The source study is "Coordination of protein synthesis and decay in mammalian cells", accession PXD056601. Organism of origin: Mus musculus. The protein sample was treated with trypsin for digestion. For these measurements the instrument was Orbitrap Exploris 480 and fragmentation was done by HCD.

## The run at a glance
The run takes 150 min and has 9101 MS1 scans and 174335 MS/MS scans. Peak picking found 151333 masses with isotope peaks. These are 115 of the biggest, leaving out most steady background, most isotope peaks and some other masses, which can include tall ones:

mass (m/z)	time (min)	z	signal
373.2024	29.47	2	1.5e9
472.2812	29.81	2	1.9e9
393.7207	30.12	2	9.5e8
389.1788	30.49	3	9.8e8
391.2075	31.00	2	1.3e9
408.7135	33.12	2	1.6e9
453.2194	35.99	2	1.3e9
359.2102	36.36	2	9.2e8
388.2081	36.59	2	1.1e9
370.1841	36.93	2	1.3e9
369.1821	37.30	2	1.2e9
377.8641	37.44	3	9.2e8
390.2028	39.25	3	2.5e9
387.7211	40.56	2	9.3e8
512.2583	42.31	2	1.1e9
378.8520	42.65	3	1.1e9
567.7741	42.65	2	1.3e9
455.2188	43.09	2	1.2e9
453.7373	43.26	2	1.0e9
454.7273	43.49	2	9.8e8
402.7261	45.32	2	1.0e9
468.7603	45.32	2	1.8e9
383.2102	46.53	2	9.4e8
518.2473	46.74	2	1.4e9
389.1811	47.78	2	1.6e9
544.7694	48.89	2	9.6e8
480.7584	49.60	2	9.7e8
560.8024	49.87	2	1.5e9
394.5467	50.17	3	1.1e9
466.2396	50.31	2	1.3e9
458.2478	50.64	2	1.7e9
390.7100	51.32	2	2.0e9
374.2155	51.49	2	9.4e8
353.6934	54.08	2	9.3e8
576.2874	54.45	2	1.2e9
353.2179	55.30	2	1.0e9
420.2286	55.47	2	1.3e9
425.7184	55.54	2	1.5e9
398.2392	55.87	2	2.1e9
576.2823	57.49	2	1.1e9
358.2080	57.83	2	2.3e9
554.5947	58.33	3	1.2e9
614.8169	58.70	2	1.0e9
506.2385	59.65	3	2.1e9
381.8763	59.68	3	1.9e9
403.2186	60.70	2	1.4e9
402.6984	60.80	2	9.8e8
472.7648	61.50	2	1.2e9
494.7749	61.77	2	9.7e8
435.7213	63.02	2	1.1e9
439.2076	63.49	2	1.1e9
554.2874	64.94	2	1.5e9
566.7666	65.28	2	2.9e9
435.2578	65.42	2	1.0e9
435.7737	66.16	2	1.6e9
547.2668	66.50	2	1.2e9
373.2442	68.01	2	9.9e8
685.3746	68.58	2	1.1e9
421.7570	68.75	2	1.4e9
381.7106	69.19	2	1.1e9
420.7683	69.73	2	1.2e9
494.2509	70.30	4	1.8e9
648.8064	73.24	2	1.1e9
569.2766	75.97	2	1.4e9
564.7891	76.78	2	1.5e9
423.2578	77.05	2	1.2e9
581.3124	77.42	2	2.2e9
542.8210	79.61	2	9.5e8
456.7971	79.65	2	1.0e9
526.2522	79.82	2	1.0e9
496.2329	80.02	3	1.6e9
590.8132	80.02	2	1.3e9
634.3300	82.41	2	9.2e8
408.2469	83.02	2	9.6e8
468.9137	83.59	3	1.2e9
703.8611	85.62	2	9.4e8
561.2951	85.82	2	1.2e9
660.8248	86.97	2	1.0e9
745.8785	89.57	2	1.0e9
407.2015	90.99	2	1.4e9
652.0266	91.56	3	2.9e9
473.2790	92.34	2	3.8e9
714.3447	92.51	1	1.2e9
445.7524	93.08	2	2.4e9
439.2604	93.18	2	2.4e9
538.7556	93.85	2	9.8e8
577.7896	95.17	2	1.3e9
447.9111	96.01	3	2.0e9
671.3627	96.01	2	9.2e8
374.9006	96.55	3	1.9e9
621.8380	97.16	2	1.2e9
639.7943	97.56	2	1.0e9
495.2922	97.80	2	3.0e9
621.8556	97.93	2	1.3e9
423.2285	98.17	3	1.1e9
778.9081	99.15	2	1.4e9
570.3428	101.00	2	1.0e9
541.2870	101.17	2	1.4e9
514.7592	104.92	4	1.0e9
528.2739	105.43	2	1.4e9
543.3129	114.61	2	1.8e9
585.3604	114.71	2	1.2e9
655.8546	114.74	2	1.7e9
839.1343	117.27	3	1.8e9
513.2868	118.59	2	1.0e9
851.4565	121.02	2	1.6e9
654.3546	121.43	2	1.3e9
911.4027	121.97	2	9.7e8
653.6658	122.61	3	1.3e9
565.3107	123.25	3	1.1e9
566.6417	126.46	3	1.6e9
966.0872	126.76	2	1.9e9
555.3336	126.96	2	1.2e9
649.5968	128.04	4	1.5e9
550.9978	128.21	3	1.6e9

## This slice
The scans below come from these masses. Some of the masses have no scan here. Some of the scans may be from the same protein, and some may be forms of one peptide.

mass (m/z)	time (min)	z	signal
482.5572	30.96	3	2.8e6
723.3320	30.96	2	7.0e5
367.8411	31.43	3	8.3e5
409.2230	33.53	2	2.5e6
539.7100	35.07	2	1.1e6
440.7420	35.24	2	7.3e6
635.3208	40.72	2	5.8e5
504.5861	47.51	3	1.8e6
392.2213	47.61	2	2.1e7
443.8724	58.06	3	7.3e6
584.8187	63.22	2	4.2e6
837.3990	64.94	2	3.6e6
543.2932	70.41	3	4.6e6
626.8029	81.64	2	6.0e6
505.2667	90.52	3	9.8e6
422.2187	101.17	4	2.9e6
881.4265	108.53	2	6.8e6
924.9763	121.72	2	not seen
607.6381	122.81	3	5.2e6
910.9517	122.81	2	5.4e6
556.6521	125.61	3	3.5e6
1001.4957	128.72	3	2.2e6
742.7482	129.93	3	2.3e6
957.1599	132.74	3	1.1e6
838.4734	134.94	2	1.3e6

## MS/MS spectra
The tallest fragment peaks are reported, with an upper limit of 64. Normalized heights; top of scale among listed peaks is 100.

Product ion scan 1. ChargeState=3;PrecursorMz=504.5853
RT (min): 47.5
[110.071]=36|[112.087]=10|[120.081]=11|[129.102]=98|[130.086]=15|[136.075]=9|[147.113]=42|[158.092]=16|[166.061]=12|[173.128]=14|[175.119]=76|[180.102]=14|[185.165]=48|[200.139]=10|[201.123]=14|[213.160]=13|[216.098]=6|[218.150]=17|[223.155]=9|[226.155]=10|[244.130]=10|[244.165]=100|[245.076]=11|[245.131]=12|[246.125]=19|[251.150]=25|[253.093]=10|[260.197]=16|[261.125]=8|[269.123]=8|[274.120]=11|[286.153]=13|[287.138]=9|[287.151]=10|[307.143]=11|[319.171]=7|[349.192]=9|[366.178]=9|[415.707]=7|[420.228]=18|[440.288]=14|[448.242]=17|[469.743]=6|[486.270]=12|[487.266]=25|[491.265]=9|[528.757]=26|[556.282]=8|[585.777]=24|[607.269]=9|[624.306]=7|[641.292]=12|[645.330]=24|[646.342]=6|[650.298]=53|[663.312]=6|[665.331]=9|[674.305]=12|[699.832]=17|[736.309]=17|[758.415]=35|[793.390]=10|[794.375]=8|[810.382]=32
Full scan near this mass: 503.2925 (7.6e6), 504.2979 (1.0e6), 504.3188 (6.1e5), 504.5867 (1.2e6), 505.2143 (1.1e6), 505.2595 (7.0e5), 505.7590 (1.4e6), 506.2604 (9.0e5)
Interpretation: LVENPERPEESGR (confidence 0.99)
Identified fragments: 175.12 -> y1 | 650.30 -> y11 2+ | 185.17 -> a2 | 528.76 -> y9 2+ | 585.78 -> y10 2+ | 699.83 -> y12 2+ | 158.09 -> y1-NH3 | 213.16 -> b2 | 641.29 -> y11-H2O 2+ | 674.31 -> y6 | 112.09 -> imm R-NH3 | 319.17 -> y3 | 415.71 -> y7 2+ | 216.10 -> y4-NH3 2+

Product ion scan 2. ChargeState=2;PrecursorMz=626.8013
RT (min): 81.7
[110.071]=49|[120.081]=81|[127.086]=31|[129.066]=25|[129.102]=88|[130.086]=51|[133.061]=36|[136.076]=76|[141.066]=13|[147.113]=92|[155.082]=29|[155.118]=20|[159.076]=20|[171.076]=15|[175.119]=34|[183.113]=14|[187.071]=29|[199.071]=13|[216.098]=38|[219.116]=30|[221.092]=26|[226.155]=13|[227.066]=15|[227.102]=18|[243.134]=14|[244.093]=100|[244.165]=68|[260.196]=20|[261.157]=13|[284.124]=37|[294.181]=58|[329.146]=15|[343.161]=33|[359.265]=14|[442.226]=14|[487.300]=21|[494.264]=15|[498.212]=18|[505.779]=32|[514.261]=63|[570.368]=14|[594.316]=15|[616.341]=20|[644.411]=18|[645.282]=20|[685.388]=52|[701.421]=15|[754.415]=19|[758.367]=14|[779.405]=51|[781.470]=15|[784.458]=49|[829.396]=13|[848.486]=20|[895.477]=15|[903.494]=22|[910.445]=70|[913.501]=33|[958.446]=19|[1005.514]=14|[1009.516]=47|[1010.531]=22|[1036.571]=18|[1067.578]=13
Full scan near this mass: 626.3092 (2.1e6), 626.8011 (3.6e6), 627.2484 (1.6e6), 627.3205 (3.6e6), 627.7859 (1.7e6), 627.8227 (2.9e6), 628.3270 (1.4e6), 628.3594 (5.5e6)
Interpretation: DQVMYEALQR (confidence 0.99)
Identified fragments: 244.09 -> b2 | 136.08 -> imm Y | 910.45 -> y7 | 779.41 -> y6 | 1009.52 -> y8 | 216.10 -> a2 | 175.12 -> y1 | 343.16 -> b3 | 487.30 -> y4 | 616.34 -> y5 | 227.07 -> b2-NH3 | 442.23 -> int(EALQ)
Apparently also in the isolation window: M(+15.99)VNHFIAEFK (2+, m/z 626.31): 147.11 -> y1 | 294.18 -> y2 | 494.26 -> y4 | 498.21 -> b4 | 645.28 -> b5 | 754.42 -> y6 | 758.37 -> b6 | 958.45 -> b8 | 1005.51 -> y8

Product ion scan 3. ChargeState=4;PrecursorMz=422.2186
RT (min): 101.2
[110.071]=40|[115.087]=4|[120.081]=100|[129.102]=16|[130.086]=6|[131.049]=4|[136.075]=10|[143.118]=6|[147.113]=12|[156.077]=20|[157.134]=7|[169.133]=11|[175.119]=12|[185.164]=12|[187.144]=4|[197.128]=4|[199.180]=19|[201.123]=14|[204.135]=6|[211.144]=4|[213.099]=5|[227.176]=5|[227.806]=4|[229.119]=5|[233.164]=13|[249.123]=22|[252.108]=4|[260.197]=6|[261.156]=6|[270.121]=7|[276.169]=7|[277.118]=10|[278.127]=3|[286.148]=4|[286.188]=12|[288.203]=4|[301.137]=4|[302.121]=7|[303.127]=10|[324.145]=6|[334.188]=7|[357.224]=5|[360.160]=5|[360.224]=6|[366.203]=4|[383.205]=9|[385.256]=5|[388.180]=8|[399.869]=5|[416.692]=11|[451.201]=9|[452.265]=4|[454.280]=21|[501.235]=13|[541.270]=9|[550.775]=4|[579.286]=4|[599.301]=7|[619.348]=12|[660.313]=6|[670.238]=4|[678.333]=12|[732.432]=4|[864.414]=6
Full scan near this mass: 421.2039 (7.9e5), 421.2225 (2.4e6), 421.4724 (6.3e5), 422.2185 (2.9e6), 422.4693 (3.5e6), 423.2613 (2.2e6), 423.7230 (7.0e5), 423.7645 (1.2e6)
Interpretation: VEFLPVHWHSALGGH (confidence 0.99)
Identified fragments: 120.08 -> imm F | 110.07 -> imm H | 249.12 -> int(EF-CO) | 156.08 -> y1 | 201.12 -> a2 | 501.24 -> y9 2+ | 678.33 -> y7 | 169.13 -> int(PV-CO) | 277.12 -> int(EF) | 541.27 -> y6 | 383.21 -> y4 | 270.12 -> y3 | 599.30 -> y11 2+ | 334.19 -> int(PVH) | 864.41 -> y8 | 324.15 -> int(HW) | 229.12 -> b2 | 213.10 -> y2 | 399.87 -> y11 3+ | 550.78 -> y10 2+ | 197.13 -> int(PV) | 252.11 -> y3-H2O | 211.14 -> int(LP)

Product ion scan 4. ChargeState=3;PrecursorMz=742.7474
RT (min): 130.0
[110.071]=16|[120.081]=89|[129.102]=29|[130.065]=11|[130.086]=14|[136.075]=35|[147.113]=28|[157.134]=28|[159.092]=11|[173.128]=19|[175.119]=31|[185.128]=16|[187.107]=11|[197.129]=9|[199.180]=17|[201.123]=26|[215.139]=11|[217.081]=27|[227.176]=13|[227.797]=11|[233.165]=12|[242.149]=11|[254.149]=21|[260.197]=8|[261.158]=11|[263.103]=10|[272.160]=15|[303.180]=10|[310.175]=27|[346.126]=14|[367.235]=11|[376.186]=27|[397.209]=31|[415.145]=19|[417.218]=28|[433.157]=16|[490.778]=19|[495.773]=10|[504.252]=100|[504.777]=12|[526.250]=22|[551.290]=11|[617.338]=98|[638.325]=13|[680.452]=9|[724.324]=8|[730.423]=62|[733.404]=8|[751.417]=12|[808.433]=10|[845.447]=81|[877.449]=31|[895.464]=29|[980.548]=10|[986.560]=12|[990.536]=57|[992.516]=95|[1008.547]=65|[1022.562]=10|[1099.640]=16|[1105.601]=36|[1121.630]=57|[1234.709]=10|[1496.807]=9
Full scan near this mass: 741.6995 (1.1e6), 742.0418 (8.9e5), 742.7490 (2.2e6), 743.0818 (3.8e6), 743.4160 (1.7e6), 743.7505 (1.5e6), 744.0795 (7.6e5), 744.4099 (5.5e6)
Interpretation: VSVAGHSLGSLILFDILSNQR (confidence 0.99)
Identified fragments: 504.25 -> y4 | 617.34 -> y5 | 992.52 -> y8 | 120.08 -> imm F | 845.45 -> y7 | 1008.55 -> b11 | 730.42 -> y6 | 990.54 -> b11-H2O | 1121.63 -> b12 | 1105.60 -> y9 | 175.12 -> y1 | 877.45 -> b10-H2O | 895.46 -> b10 | 417.22 -> y3 | 376.19 -> int(LFD) | 201.12 -> int(SL) | 173.13 -> int(SL-CO) | 199.18 -> int(LI-CO) | 110.07 -> imm H | 227.18 -> int(LI) | 638.33 -> b7 | 504.78 -> b11 2+ | 751.42 -> b8 | 233.17 -> int(LF-CO) | 187.11 -> b2 | 551.29 -> b6 | 261.16 -> int(LF) | 263.10 -> int(FD) | 303.18 -> y2 | 1234.71 -> b13 | 808.43 -> b9 | 980.55 -> a11 | 495.77 -> b11-H2O 2+ | 1496.81 -> b15 | 733.40 -> b8-H2O

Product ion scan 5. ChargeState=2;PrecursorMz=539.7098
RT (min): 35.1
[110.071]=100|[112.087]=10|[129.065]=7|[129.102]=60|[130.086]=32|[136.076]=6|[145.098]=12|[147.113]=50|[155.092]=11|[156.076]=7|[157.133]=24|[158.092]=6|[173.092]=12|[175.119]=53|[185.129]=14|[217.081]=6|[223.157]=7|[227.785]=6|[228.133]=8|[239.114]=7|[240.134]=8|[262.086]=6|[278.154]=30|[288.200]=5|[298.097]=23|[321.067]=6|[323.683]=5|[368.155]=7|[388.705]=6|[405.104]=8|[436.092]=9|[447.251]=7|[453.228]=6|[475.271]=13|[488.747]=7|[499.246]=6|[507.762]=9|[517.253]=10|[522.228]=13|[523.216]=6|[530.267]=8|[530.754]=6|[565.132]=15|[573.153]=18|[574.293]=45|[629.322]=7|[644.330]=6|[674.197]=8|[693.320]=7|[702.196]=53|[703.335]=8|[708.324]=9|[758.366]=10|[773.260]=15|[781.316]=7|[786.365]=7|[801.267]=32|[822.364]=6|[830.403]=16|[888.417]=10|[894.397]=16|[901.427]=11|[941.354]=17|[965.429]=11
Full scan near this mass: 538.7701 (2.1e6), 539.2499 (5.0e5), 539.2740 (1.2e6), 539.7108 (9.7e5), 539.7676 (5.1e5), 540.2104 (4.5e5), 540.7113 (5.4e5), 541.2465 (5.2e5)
Interpretation: HC(+57.02)C(+57.02)DEVMK (confidence 0.99)
Identified fragments: 110.07 -> imm H | 129.10 -> y1-H2O | 702.20 -> b5 | 147.11 -> y1 | 130.09 -> y1-NH3 | 801.27 -> b6 | 278.15 -> y2 | 298.10 -> b2 | 573.15 -> b4 | 941.35 -> y7 | 436.09 -> int(C(+57.02)C(+57.02)D) | 405.10 -> int(C(+57.02)DE) | 781.32 -> y6

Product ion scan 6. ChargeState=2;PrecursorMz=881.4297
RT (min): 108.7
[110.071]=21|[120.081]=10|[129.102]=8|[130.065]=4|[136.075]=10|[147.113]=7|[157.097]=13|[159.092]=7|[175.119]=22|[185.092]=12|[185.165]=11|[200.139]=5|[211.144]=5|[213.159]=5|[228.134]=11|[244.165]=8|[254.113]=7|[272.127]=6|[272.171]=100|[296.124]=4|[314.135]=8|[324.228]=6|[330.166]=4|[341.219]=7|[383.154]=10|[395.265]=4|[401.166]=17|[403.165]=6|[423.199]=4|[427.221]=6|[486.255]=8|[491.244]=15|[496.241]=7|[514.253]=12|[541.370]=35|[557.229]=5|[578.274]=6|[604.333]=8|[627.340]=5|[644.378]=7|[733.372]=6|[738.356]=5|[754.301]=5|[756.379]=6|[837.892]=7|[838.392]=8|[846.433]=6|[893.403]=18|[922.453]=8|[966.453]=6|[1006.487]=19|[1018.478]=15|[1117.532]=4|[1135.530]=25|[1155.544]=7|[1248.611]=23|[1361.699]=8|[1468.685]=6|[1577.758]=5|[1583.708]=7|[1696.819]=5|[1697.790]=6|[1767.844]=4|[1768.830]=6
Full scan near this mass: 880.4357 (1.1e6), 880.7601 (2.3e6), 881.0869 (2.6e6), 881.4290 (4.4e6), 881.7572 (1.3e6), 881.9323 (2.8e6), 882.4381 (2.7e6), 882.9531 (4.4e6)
Interpretation: SPSELLEIC(+57.02)ELSQEK (confidence 0.99)
Identified fragments: 1135.53 -> y9 | 1248.61 -> y10 | 1006.49 -> y8 | 893.40 -> y7 | 401.17 -> b4 | 491.24 -> y4 | 157.10 -> a2 | 185.09 -> b2 | 514.25 -> b5 | 383.15 -> b4-H2O | 486.26 -> a5 | 1361.70 -> y11 | 604.33 -> y5 | 129.10 -> y1-H2O | 314.14 -> int(PSE) | 147.11 -> y1 | 254.11 -> b3-H2O | 496.24 -> b5-H2O | 427.22 -> int(PSEL) | 756.38 -> b7 | 733.37 -> y6 | 403.17 -> int(EIC(+57.02)) | 1468.69 -> b13-H2O | 272.13 -> b3 | 627.34 -> b6 | 1577.76 -> y13 | 296.12 -> int(PSE-H2O) | 330.17 -> int(SEL)

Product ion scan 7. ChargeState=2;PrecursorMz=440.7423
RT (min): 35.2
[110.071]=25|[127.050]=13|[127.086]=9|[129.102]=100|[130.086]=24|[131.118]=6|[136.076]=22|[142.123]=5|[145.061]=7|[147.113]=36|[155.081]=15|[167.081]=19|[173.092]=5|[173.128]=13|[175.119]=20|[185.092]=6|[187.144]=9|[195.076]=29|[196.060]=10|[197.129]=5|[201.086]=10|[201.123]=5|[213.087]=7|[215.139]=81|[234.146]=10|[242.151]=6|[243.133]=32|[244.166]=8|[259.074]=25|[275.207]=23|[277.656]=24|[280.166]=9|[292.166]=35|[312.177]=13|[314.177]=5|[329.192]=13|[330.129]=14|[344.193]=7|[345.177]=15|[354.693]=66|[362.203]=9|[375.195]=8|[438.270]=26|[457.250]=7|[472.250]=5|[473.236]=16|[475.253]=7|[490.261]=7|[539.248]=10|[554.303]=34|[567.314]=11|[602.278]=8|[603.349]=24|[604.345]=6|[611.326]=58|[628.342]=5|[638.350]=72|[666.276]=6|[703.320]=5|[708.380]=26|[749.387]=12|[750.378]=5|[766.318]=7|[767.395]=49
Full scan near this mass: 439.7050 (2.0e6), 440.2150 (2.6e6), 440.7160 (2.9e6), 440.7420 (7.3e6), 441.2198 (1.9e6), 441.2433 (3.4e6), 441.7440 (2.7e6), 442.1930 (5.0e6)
Interpretation: LEAEYKK (confidence 0.99)
Identified fragments: 129.10 -> y1-H2O | 215.14 -> a2 | 638.35 -> y5 | 767.40 -> y6 | 147.11 -> y1 | 243.13 -> b2 | 438.27 -> y3 | 130.09 -> y1-NH3 | 275.21 -> y2 | 136.08 -> imm Y | 330.13 -> int(EAE) | 749.39 -> y6-H2O | 567.31 -> y4 | 375.20 -> y6-H2O 2+

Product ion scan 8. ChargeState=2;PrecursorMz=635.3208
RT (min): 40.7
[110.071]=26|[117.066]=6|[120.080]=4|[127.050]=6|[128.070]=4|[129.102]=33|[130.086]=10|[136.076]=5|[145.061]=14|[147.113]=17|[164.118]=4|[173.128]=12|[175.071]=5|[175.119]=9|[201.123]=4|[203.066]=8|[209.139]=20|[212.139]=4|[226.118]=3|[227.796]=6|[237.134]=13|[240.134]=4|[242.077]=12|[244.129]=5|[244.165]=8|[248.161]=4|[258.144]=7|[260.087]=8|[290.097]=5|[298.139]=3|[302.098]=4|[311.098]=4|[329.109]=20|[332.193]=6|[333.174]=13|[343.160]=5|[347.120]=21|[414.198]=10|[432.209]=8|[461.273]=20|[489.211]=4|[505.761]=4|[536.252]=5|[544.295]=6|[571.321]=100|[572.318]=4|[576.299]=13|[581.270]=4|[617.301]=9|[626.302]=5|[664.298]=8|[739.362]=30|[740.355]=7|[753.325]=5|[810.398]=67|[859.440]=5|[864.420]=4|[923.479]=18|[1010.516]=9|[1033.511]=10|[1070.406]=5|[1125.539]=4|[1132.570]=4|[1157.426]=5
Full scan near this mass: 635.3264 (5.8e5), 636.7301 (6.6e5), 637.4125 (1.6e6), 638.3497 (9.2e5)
Interpretation: HVSSPDVTTAQK (confidence 0.90)
Identified fragments: 129.10 -> y1-H2O | 110.07 -> imm H | 209.14 -> a2 | 147.11 -> y1 | 237.13 -> b2 | 1033.51 -> y10 | 130.09 -> y1-NH3 | 258.14 -> y2-NH3 | 859.44 -> y8 | 1132.57 -> y11
Apparently also in the isolation window: GSDSIAYDKGEK (2+, m/z 635.30): 145.06 -> b2 | 260.09 -> b3 | 333.17 -> y3 | 347.12 -> b4 | 461.27 -> y4 | 576.30 -> y5 | 739.36 -> y6 | 810.40 -> y7 | 923.48 -> y8 | 1010.52 -> y9 | 1125.54 -> y10

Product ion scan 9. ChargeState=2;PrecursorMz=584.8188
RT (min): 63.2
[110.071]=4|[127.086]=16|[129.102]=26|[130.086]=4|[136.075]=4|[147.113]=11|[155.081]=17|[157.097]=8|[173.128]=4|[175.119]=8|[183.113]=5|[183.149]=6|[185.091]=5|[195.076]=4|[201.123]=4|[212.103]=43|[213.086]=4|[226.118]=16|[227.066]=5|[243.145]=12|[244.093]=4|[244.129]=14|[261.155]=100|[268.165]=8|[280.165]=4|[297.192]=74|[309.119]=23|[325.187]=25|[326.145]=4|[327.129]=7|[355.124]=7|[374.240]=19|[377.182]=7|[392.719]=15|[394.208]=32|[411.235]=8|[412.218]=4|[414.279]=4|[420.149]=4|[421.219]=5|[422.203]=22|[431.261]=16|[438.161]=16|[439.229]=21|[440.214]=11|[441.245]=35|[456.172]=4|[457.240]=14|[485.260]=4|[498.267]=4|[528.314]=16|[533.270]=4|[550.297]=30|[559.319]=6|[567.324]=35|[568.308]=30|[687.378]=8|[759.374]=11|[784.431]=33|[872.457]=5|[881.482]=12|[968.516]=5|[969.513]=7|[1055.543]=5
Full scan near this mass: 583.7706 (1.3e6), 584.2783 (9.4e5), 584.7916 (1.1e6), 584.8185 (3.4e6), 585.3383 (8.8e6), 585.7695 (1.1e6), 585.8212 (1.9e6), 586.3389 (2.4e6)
Interpretation: LSSPPQAEAIR (confidence 0.99)
Identified fragments: 441.25 -> y8 2+ | 784.43 -> y7 | 392.72 -> y7 2+ | 881.48 -> y8 | 175.12 -> y1 | 687.38 -> y6 | 559.32 -> y5 | 1055.54 -> y10 | 968.52 -> y9 | 183.11 -> b2-H2O | 280.17 -> y5 2+ | 173.13 -> a2 | 201.12 -> b2

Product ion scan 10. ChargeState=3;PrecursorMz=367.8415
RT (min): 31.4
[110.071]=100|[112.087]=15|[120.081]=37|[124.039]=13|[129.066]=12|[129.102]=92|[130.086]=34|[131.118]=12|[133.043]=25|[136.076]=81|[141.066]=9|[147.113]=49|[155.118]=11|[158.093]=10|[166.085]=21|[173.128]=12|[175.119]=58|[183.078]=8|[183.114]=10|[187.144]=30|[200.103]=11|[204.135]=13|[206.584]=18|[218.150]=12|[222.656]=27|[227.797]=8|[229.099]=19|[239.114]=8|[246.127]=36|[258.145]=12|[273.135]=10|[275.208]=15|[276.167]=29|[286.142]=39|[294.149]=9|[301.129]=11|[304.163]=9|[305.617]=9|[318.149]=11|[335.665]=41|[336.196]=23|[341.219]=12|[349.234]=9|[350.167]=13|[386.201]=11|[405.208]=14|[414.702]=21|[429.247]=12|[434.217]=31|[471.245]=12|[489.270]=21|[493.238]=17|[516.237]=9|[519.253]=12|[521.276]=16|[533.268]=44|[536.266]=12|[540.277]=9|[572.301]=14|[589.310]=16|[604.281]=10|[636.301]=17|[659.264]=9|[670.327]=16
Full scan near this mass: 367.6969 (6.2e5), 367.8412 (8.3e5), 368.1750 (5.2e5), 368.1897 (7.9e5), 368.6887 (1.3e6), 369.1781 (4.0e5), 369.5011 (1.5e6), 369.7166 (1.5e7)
Interpretation: C(+57.02)LGTHQETR (confidence 0.99)
Identified fragments: 110.07 -> imm H | 175.12 -> y1 | 533.27 -> y4 | 335.67 -> y5 2+ | 246.13 -> a2 | 276.17 -> y2 | 133.04 -> a1 | 414.70 -> y7 2+ | 670.33 -> y5 | 112.09 -> imm R-NH3 | 405.21 -> y3 | 471.25 -> y8 2+ | 158.09 -> y1-NH3 | 516.24 -> y4-NH3

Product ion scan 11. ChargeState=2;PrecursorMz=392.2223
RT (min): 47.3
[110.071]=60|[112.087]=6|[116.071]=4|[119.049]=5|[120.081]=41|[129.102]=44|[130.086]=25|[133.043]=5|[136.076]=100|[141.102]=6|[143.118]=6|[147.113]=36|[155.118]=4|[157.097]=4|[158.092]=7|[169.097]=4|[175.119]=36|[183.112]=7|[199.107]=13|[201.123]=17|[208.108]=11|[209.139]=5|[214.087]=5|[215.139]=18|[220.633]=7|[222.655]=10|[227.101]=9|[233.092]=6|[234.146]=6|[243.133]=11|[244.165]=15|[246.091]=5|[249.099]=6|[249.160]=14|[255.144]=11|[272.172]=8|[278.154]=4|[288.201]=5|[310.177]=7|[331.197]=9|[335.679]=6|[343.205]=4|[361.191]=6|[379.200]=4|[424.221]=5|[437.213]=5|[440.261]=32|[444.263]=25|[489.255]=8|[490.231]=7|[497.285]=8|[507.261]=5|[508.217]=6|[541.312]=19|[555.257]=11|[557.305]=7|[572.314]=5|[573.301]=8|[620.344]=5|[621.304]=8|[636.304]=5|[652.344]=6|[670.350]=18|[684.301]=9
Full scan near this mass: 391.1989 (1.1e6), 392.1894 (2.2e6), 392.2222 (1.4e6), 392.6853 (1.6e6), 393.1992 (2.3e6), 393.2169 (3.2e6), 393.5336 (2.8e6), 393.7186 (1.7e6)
Interpretation: IETPAPR (confidence 0.95)
Identified fragments: 175.12 -> y1 | 440.26 -> y4 | 541.31 -> y5 | 670.35 -> y6 | 215.14 -> a2 | 243.13 -> b2 | 255.14 -> y2-NH3 | 272.17 -> y2 | 220.63 -> y4 2+ | 158.09 -> y1-NH3 | 112.09 -> imm R-NH3 | 652.34 -> y6-H2O | 335.68 -> y6 2+ | 343.21 -> y3

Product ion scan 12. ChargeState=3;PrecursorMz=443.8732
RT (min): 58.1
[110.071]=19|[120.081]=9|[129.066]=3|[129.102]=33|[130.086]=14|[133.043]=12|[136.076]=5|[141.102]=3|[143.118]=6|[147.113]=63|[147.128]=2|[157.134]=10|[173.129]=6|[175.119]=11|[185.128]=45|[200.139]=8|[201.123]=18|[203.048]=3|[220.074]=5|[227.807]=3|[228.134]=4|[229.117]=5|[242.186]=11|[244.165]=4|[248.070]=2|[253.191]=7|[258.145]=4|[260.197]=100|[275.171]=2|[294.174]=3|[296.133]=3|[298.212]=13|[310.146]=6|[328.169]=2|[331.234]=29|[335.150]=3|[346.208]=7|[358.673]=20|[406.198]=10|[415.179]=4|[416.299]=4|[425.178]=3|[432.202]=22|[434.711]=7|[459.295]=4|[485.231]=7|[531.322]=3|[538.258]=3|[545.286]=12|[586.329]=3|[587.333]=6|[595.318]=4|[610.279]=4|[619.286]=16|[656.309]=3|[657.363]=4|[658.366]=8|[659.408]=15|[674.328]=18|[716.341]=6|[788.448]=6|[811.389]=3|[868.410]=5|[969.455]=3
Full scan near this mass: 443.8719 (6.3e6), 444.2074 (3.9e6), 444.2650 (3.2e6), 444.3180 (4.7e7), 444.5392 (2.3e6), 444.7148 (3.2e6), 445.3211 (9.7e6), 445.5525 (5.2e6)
Interpretation: C(+57.02)SLTGHELPC(+57.02)R (confidence 0.99)
Identified fragments: 432.20 -> y3 | 110.07 -> imm H | 674.33 -> y5 | 545.29 -> y4 | 133.04 -> a1 | 175.12 -> y1 | 406.20 -> y6 2+ | 434.71 -> y7 2+ | 485.23 -> y8 2+ | 220.07 -> a2 | 868.41 -> y7 | 415.18 -> y3-NH3 | 969.46 -> y8 | 811.39 -> y6 | 425.18 -> int(TGHE) | 296.13 -> int(TGH) | 335.15 -> y2 | 248.07 -> b2
Apparently also in the isolation window: VESLIAQK (2+, m/z 444.27): 147.11 -> y1 | 229.12 -> b2 | 275.17 -> y2 | 346.21 -> y3 | 459.30 -> y4 | 659.41 -> y6 | 788.45 -> y7

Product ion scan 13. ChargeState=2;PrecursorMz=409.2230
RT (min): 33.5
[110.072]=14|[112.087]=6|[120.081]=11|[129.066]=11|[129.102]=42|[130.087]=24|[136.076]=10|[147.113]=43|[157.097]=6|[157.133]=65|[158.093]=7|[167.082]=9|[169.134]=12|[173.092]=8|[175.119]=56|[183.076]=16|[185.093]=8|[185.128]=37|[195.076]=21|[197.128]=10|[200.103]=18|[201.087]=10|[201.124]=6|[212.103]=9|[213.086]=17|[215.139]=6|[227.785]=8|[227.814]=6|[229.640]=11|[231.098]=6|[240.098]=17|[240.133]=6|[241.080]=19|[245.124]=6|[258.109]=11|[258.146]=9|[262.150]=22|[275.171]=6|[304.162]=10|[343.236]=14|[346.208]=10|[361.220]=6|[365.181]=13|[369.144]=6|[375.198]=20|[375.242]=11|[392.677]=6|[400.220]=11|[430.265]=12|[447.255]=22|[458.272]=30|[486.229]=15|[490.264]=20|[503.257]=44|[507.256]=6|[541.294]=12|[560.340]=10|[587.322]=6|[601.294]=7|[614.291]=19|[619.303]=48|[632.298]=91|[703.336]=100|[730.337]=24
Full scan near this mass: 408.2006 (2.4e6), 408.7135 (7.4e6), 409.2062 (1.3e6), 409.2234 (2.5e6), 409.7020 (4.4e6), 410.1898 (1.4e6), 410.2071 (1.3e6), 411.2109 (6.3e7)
Interpretation: QEITAQK (confidence 0.99)
Identified fragments: 147.11 -> y1 | 129.10 -> y1-H2O | 130.09 -> y1-NH3 | 447.26 -> y4 | 241.08 -> b2-NH3 | 240.10 -> b2-H2O | 258.11 -> b2 | 400.22 -> parent-H2O 2+ | 560.34 -> y5 | 346.21 -> y3 | 258.15 -> y2-NH3 | 275.17 -> y2

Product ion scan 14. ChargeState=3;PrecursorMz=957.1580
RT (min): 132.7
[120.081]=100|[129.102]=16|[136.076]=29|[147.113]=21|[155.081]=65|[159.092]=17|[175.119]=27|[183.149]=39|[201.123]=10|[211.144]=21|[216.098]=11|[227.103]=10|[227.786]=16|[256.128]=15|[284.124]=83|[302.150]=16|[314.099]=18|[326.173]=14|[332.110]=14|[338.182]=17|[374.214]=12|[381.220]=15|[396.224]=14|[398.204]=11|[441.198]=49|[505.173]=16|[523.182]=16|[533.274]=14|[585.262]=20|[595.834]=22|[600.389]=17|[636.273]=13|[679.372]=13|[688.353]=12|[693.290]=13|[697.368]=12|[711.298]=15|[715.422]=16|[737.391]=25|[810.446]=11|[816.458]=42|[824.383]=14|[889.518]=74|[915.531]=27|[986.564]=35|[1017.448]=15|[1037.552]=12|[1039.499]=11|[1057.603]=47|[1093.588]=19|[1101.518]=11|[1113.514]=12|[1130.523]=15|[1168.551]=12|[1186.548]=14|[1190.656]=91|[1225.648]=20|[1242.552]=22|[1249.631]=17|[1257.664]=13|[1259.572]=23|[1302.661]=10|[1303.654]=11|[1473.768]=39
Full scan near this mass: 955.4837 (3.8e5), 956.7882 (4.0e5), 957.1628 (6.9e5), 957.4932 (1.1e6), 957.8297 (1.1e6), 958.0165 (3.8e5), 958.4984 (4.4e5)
Interpretation: QGSLYHEMAIEPLDDIAAVTDILAQR (confidence 0.90)
Identified fragments: 441.20 -> int(PLDD) | 1057.60 -> y10 | 816.46 -> y7 | 986.56 -> y9 | 136.08 -> imm Y | 175.12 -> y1 | 915.53 -> y8 | 1259.57 -> b11 | 1242.55 -> b11-NH3 | 600.39 -> y5 | 1017.45 -> b9 | 1130.52 -> b10 | 326.17 -> int(PLD) | 374.21 -> y3 | 1113.51 -> b10-NH3
Apparently also in the isolation window: EM(+15.99)YTLGITNFPIPGEPGFPLNAIYAK (3+, m/z 957.15): 147.11 -> y1 | 711.30 -> b6 | 824.38 -> b7 | 889.52 -> y8 | 1186.55 -> b10 | 1190.66 -> y11 | 1473.77 -> y14

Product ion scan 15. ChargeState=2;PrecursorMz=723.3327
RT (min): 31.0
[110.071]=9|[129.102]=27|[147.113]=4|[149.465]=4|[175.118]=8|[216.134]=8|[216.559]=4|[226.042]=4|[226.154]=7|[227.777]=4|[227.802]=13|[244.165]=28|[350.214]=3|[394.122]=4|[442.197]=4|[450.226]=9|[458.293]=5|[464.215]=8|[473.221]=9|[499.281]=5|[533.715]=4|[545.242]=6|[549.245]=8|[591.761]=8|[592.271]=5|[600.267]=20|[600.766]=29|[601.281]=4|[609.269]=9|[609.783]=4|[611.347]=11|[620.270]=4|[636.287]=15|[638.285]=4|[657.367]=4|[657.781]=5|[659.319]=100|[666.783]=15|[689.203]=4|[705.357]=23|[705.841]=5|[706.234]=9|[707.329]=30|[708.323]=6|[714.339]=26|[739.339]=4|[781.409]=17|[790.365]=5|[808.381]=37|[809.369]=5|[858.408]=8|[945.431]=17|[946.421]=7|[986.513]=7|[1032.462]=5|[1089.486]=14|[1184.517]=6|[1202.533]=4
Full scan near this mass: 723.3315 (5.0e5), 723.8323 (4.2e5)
Interpretation: IDQGSHTAGESSTR (confidence 0.99)
Identified fragments: 808.38 -> y8 | 707.33 -> y7 | 600.77 -> y12-NH3 2+ | 714.34 -> parent-H2O 2+ | 600.27 -> y12-H2O 2+ | 945.43 -> y9 | 666.78 -> y13 2+ | 636.29 -> y6 | 1089.49 -> y11 | 110.07 -> imm H | 450.23 -> y4 | 609.27 -> y12 2+ | 473.22 -> y9 2+ | 464.22 -> y9-H2O 2+ | 175.12 -> y1 | 545.24 -> y11 2+ | 790.37 -> y8-H2O | 657.78 -> y13-H2O 2+ | 1032.46 -> y10 | 739.34 -> b7 | 533.72 -> b11-NH3 2+ | 638.29 -> b6 | 620.27 -> b6-H2O

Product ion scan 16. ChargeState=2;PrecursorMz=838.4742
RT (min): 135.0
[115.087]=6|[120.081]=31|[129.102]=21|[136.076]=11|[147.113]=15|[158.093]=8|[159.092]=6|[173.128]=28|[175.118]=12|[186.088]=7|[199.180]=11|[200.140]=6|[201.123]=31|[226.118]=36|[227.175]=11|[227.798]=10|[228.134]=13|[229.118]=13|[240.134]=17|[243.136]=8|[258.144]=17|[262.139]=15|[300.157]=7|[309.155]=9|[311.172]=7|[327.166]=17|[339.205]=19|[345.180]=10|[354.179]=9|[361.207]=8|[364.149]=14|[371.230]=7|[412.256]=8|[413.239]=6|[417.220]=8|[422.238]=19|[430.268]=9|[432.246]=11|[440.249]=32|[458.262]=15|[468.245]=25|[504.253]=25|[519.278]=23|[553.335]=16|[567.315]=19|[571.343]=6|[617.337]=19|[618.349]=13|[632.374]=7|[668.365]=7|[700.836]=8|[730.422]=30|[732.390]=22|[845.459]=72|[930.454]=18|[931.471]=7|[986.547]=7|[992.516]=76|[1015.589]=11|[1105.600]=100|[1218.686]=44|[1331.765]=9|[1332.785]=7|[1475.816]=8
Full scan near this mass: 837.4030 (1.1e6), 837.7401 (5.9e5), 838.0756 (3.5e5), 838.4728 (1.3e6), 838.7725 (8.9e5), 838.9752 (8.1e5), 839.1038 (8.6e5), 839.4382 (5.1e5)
Compared with scan 4, this peptide measures about 550.29 Da lighter. Shared peaks include that scan's y1, y3, y4, y5, y6, y8 and y9. Moved by the same mass: that scan's b8 to 201.12 (b2 here), b9 to 258.14 (b3 here), b10 to 345.18 (b4 here), b11 to 458.26 (b5 here), b12 to 571.34 (b6 here).
Interpretation: SLGSLILFDILSNQR (confidence 0.99)
Identified fragments: 1105.60 -> y9 | 992.52 -> y8 | 1218.69 -> y10 | 440.25 -> b5-H2O | 120.08 -> imm F | 201.12 -> b2 | 730.42 -> y6 | 173.13 -> a2 | 504.25 -> y4 | 617.34 -> y5 | 327.17 -> b4-H2O | 258.14 -> b3 | 240.13 -> b3-H2O | 553.34 -> b6-H2O | 458.26 -> b5 | 229.12 -> int(DI) | 175.12 -> y1 | 227.18 -> int(LI) | 199.18 -> int(LI-CO) | 345.18 -> b4 | 430.27 -> a5 | 1331.77 -> y11 | 1475.82 -> y13 | 158.09 -> y1-NH3 | 417.22 -> y3 | 371.23 -> int(LGSL) | 571.34 -> b6

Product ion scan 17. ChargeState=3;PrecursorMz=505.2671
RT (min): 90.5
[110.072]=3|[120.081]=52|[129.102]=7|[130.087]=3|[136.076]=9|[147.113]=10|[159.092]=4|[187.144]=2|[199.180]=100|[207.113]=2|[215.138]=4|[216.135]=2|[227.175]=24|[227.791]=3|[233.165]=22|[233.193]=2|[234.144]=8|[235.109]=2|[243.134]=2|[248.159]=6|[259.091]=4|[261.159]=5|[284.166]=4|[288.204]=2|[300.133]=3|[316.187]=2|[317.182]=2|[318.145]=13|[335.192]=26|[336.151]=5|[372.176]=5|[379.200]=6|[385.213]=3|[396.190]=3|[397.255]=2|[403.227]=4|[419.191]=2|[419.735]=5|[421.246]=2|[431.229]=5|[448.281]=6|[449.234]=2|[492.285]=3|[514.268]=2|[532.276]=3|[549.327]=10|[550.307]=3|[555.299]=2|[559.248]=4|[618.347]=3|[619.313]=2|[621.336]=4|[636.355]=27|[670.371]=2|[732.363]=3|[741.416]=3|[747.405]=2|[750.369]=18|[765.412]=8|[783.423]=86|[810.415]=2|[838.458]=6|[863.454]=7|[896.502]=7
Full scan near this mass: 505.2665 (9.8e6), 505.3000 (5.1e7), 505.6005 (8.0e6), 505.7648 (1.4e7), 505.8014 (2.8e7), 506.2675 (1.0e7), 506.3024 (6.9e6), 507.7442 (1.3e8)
Interpretation: QGVEYVPAC(+57.02)LLHK (confidence 0.90)
Identified fragments: 147.11 -> y1 | 136.08 -> imm Y | 129.10 -> y1-H2O | 838.46 -> y7 | 419.74 -> y7 2+ | 559.25 -> b5-H2O | 110.07 -> imm H | 130.09 -> y1-NH3 | 741.42 -> y6 | 396.19 -> b4-H2O | 670.37 -> y5 | 397.26 -> y3
Apparently also in the isolation window: LIFSTITSK (2+, m/z 505.30): 227.18 -> b2 | 234.14 -> y2 | 335.19 -> y3 | 549.33 -> y5 | 636.36 -> y6 | 783.42 -> y7

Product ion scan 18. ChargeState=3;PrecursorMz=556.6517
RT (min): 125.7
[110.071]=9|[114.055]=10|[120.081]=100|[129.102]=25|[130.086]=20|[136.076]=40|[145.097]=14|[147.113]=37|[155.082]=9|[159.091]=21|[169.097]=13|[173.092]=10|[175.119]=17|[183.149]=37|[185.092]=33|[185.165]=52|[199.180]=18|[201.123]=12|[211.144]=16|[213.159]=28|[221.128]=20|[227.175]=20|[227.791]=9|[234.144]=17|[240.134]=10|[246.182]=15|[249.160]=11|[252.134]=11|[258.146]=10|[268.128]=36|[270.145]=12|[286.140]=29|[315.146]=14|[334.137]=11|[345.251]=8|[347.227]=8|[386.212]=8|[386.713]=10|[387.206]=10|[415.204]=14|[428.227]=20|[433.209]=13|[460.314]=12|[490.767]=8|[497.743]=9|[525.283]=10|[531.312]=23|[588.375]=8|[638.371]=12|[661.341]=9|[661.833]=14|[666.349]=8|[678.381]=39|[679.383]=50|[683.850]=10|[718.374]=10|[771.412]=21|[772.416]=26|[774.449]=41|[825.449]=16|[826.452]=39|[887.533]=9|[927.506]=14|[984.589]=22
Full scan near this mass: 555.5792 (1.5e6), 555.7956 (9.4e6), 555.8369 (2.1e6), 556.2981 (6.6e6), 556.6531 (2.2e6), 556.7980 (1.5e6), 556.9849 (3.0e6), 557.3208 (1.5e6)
Interpretation: LVDSPATPIWQLISK (confidence 0.99)
Identified fragments: 185.17 -> a2 | 774.45 -> y6 | 147.11 -> y1 | 213.16 -> b2 | 129.10 -> y1-H2O | 984.59 -> y8 | 159.09 -> imm W | 428.23 -> int(IWQ) | 130.09 -> y1-NH3 | 234.14 -> y2 | 270.15 -> int(PAT) | 460.31 -> y4 | 252.13 -> int(PAT-H2O) | 525.28 -> int(PIWQ) | 887.53 -> y7 | 666.35 -> b7-H2O | 588.38 -> y5 | 347.23 -> y3

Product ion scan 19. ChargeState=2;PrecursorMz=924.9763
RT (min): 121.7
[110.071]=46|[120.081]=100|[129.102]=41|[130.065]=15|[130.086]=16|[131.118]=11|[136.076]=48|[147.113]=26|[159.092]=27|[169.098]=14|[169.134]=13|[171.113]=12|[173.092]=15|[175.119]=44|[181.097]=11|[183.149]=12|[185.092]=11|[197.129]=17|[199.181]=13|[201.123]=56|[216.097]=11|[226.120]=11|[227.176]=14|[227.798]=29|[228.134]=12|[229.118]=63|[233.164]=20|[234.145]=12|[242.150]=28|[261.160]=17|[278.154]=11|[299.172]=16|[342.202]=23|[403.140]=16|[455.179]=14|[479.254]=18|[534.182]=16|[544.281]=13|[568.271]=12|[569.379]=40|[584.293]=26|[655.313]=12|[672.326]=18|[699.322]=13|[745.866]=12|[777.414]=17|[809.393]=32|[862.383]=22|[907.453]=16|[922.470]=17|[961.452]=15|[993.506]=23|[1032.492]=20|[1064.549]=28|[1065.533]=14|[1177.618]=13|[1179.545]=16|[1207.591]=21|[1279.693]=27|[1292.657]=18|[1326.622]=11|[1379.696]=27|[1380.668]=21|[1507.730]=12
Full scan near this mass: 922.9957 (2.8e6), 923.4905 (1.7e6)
Interpretation: DLIQSDIAALHQFYSK (confidence 0.99)
Identified fragments: 120.08 -> imm F | 229.12 -> b2 | 201.12 -> a2 | 136.08 -> imm Y | 110.07 -> imm H | 129.10 -> y1-H2O | 809.39 -> y6 | 1064.55 -> y9 | 242.15 -> int(IQ) | 1379.70 -> y12 | 147.11 -> y1 | 993.51 -> y8 | 342.20 -> b3 | 672.33 -> b6 | 1292.66 -> y11 | 922.47 -> y7 | 130.09 -> y1-NH3 | 227.18 -> int(LI) | 1177.62 -> b11 | 199.18 -> int(LI-CO) | 544.28 -> y4 | 234.15 -> y2 | 655.31 -> y5-NH3 | 745.87 -> y13-NH3 2+ | 1507.73 -> y13 | 216.10 -> int(QS)

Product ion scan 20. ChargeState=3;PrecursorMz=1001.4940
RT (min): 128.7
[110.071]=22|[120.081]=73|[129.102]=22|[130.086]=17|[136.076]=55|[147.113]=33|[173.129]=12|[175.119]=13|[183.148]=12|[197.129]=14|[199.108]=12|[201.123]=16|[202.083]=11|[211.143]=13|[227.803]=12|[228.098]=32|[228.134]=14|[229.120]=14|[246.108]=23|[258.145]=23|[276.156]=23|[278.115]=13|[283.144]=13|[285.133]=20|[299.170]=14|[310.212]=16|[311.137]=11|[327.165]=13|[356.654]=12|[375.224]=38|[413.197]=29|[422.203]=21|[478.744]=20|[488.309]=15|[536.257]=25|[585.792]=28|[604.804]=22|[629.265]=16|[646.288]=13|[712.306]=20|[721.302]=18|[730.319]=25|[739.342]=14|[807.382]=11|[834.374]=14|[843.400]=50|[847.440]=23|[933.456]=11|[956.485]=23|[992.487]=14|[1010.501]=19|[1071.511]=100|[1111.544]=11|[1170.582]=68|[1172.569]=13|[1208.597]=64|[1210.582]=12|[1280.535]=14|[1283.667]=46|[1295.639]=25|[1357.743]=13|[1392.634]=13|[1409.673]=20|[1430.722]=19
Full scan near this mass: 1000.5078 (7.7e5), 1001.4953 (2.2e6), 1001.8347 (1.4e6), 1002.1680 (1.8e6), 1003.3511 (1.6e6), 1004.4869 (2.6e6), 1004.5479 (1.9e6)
Interpretation: HFTNETLLDVLFYNSPTYC(+57.02)QAIVEK (confidence 0.99)
Identified fragments: 1071.51 -> b9 | 120.08 -> imm F | 1170.58 -> b10 | 1208.60 -> y10 | 136.08 -> imm Y | 843.40 -> b7 | 1283.67 -> b11 | 375.22 -> y3 | 147.11 -> y1 | 413.20 -> b7-H2O 2+ | 585.79 -> b10 2+ | 730.32 -> b6 | 1295.64 -> y11 | 536.26 -> b9 2+ | 258.15 -> y2-H2O | 847.44 -> y7 | 276.16 -> y2 | 956.49 -> b8 | 110.07 -> imm H | 129.10 -> y1-H2O | 604.80 -> y10 2+ | 422.20 -> b7 2+ | 478.74 -> b8 2+ | 1409.67 -> y12 | 712.31 -> b6-H2O | 285.13 -> b2 | 1010.50 -> y8 | 1430.72 -> b12 | 721.30 -> int(PTYC(+57.02)QA) | 130.09 -> y1-NH3 | 201.12 -> int(LD-CO) | 629.27 -> b5 | 488.31 -> y4 | 229.12 -> int(LD) | 992.49 -> y8-H2O | 278.12 -> int(YN) | 283.14 -> int(FY-CO) | 1392.63 -> y12-NH3 | 356.65 -> b6-H2O 2+ | 199.11 -> int(PT) | 202.08 -> int(NS) | 311.14 -> int(FY) | 1111.54 -> y9

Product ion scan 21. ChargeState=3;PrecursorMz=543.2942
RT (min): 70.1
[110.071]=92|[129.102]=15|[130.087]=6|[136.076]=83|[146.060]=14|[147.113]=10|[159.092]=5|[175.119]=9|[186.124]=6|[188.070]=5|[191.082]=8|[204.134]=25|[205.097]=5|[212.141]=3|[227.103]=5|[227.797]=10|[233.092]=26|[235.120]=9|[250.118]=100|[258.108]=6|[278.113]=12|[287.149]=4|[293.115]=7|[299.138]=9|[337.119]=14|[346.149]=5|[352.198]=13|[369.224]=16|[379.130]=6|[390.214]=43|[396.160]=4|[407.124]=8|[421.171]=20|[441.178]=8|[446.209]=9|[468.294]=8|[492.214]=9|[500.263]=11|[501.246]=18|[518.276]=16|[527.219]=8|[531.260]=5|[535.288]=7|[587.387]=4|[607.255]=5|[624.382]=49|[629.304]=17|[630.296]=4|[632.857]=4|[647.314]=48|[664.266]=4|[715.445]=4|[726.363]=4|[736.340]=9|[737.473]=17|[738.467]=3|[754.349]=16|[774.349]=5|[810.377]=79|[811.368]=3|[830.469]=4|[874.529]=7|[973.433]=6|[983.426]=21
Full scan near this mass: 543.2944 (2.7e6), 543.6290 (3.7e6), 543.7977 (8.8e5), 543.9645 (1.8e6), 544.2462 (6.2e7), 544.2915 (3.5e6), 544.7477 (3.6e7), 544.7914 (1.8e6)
Interpretation: HPEVYQHLGVVPPR (confidence 0.99)
Identified fragments: 110.07 -> imm H | 136.08 -> imm Y | 624.38 -> y6 | 737.47 -> y7 | 369.22 -> y3 | 754.35 -> b6 | 352.20 -> y3-NH3 | 235.12 -> b2 | 736.34 -> b6-H2O | 446.21 -> b7 2+ | 175.12 -> y1 | 468.29 -> y4 | 874.53 -> y8 | 531.26 -> b9 2+ | 346.15 -> b3-H2O | 632.86 -> y11 2+
Apparently also in the isolation window: NYYEQWGK (2+, m/z 544.25): 147.11 -> y1 | 204.13 -> y2 | 278.11 -> b2 | 390.21 -> y3 | 441.18 -> b3 | 518.28 -> y4 | 647.31 -> y5 | 810.38 -> y6

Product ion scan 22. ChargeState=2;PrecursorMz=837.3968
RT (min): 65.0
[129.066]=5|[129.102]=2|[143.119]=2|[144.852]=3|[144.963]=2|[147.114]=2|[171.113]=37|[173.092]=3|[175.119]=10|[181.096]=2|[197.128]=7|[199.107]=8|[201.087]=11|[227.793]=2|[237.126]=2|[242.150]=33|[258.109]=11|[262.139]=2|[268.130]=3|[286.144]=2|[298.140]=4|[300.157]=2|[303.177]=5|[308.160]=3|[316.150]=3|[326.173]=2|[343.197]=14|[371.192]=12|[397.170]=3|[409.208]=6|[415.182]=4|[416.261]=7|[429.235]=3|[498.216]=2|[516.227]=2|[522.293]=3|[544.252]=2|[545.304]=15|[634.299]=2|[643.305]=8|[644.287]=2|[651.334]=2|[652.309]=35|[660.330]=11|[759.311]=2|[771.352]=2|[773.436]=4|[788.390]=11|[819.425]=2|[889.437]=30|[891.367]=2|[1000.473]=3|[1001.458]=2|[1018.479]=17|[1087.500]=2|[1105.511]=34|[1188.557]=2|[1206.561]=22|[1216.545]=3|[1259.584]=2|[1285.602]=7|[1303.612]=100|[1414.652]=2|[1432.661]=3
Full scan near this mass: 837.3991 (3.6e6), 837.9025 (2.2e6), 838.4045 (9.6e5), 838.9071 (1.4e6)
Interpretation: LGAEPTSETQDELQR (confidence 0.90)
Identified fragments: 1303.61 -> y11 | 171.11 -> b2 | 652.31 -> y11 2+ | 1105.51 -> y9 | 242.15 -> b3 | 889.44 -> y7 | 1206.56 -> y10 | 1018.48 -> y8 | 545.30 -> y4 | 343.20 -> a4 | 371.19 -> b4 | 258.11 -> int(GAE) | 788.39 -> y6 | 660.33 -> y5 | 201.09 -> int(AE) | 175.12 -> y1 | 199.11 -> int(PT) | 643.31 -> y5-NH3 | 416.26 -> y3 | 1285.60 -> y11-H2O | 129.07 -> int(GA) | 303.18 -> y2 | 415.18 -> int(EPTS) | 298.14 -> int(AEP) | 1000.47 -> y8-H2O | 1432.66 -> y12 | 173.09 -> int(AE-CO) | 1188.56 -> y10-H2O | 181.10 -> int(PT-H2O) | 544.25 -> y9-H2O 2+ | 1414.65 -> y12-H2O | 644.29 -> int(PTSETQ) | 1001.46 -> y8-NH3 | 1087.50 -> y9-H2O | 516.23 -> int(PTSET) | 143.12 -> a2

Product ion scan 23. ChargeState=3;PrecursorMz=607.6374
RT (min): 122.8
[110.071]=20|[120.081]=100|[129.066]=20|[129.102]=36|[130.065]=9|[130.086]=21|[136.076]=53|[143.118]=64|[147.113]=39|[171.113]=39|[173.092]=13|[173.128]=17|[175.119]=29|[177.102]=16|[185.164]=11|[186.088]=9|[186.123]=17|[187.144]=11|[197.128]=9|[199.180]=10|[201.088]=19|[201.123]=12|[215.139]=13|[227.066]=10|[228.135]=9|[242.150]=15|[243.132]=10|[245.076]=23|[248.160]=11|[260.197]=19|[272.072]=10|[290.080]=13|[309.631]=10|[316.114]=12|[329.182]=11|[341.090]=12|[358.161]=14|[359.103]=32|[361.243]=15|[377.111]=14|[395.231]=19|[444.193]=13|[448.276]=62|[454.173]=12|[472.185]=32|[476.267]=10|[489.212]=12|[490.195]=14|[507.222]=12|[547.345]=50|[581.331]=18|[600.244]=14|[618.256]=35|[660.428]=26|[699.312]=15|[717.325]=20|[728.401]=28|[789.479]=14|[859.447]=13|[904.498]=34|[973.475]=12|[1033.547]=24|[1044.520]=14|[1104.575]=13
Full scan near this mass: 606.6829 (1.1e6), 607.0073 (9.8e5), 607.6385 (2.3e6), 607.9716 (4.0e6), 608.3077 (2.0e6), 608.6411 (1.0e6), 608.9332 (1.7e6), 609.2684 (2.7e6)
Interpretation: EC(+57.02)SLQVAEDELVSTLK (confidence 0.99)
Identified fragments: 448.28 -> y4 | 547.35 -> y5 | 147.11 -> y1 | 129.10 -> y1-H2O | 618.26 -> b5 | 904.50 -> y8 | 359.10 -> b3-H2O | 472.19 -> b4-H2O | 660.43 -> y6 | 1033.55 -> y9 | 130.09 -> y1-NH3 | 717.33 -> b6 | 260.20 -> y2 | 361.24 -> y3 | 699.31 -> b6-H2O | 600.24 -> b5-H2O | 377.11 -> b3 | 358.16 -> int(DEL) | 490.20 -> b4 | 789.48 -> y7 | 290.08 -> b2 | 1104.58 -> y10 | 489.21 -> int(C(+57.02)SLQ) | 316.11 -> int(AED) | 329.18 -> int(SLQ) | 272.07 -> b2-H2O

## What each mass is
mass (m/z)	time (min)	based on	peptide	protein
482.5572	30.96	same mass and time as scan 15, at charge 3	IDQGSHTAGESSTR	Tdp1
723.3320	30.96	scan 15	IDQGSHTAGESSTR	Tdp1
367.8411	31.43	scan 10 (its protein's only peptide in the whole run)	C(+57.02)LGTHQETR	Znhit1 (rests on one peptide)
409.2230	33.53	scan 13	QEITAQK	Nvl
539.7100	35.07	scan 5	HC(+57.02)C(+57.02)DEVMK	Rtkn
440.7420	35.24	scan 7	LEAEYKK	Sec23ip
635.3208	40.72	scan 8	HVSSPDVTTAQK	Tdp1
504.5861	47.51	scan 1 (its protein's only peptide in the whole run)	LVENPERPEESGR	Zfand3 (rests on one peptide)
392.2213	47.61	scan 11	IETPAPR	Rtkn (or a close relative)
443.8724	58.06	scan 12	C(+57.02)SLTGHELPC(+57.02)R	Surf2
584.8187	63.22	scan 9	LSSPPQAEAIR	Smyd2
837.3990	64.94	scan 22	LGAEPTSETQDELQR	Nvl
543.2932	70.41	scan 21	HPEVYQHLGVVPPR	Nvl
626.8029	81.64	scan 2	DQVMYEALQR	Nvl
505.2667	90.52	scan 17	QGVEYVPAC(+57.02)LLHK	Surf2
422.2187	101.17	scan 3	VEFLPVHWHSALGGH	Sec23ip
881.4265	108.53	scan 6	SPSELLEIC(+57.02)ELSQEK	Smyd2
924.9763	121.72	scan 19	DLIQSDIAALHQFYSK	Smyd2
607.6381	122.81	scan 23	EC(+57.02)SLQVAEDELVSTLK	Ubl4a
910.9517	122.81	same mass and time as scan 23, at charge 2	EC(+57.02)SLQVAEDELVSTLK	Ubl4a
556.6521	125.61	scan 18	LVDSPATPIWQLISK	Ubl4a
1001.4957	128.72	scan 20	HFTNETLLDVLFYNSPTYC(+57.02)QAIVEK	Sec23ip
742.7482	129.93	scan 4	VSVAGHSLGSLILFDILSNQR	Sec23ip
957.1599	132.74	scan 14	QGSLYHEMAIEPLDDIAAVTDILAQR	Rtkn
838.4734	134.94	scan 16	SLGSLILFDILSNQR	Sec23ip

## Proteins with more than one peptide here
- Scans 2, 13, 21 and 22: 4 peptides of Nuclear valosin-containing protein-like (Nvl, Q9DBY8). These scans cover residues 285-298, 515-529, 806-812 and 842-851 of its 855 residues.
- Scans 3, 4, 7, 16 and 20: 5 peptides of SEC23-interacting protein (Sec23ip, Q6NZC7). These scans cover residues 362-368, 491-505, 526-550 and 573-593 of its 998 residues.
- Scans 5, 11 and 14: 3 peptides of Rhotekin (Rtkn, Q8C6B2). These scans cover residues 423-437 and 446-471 of its 564 residues. 1 of the peptides could also come from a close relative.
- Scans 6, 9 and 19: 3 peptides of N-lysine methyltransferase SMYD2 (Smyd2, Q8R5A0). These scans cover residues 147-162, 282-292 and 313-327 of its 433 residues.
- Scans 8 and 15: 2 peptides of Tyrosyl-DNA phosphodiesterase 1 (Tdp1, Q8BJ37). These scans cover residues 116-127 and 306-319 of its 609 residues.
- Scans 12 and 17: 2 peptides of Surfeit locus protein 2 (Surf2, P09926). These scans cover residues 29-39 and 119-131 of its 257 residues.
- Scans 18 and 23: 2 peptides of Ubiquitin-like protein 4A (Ubl4a, P21126). These scans cover residues 12-27 and 87-101 of its 157 residues.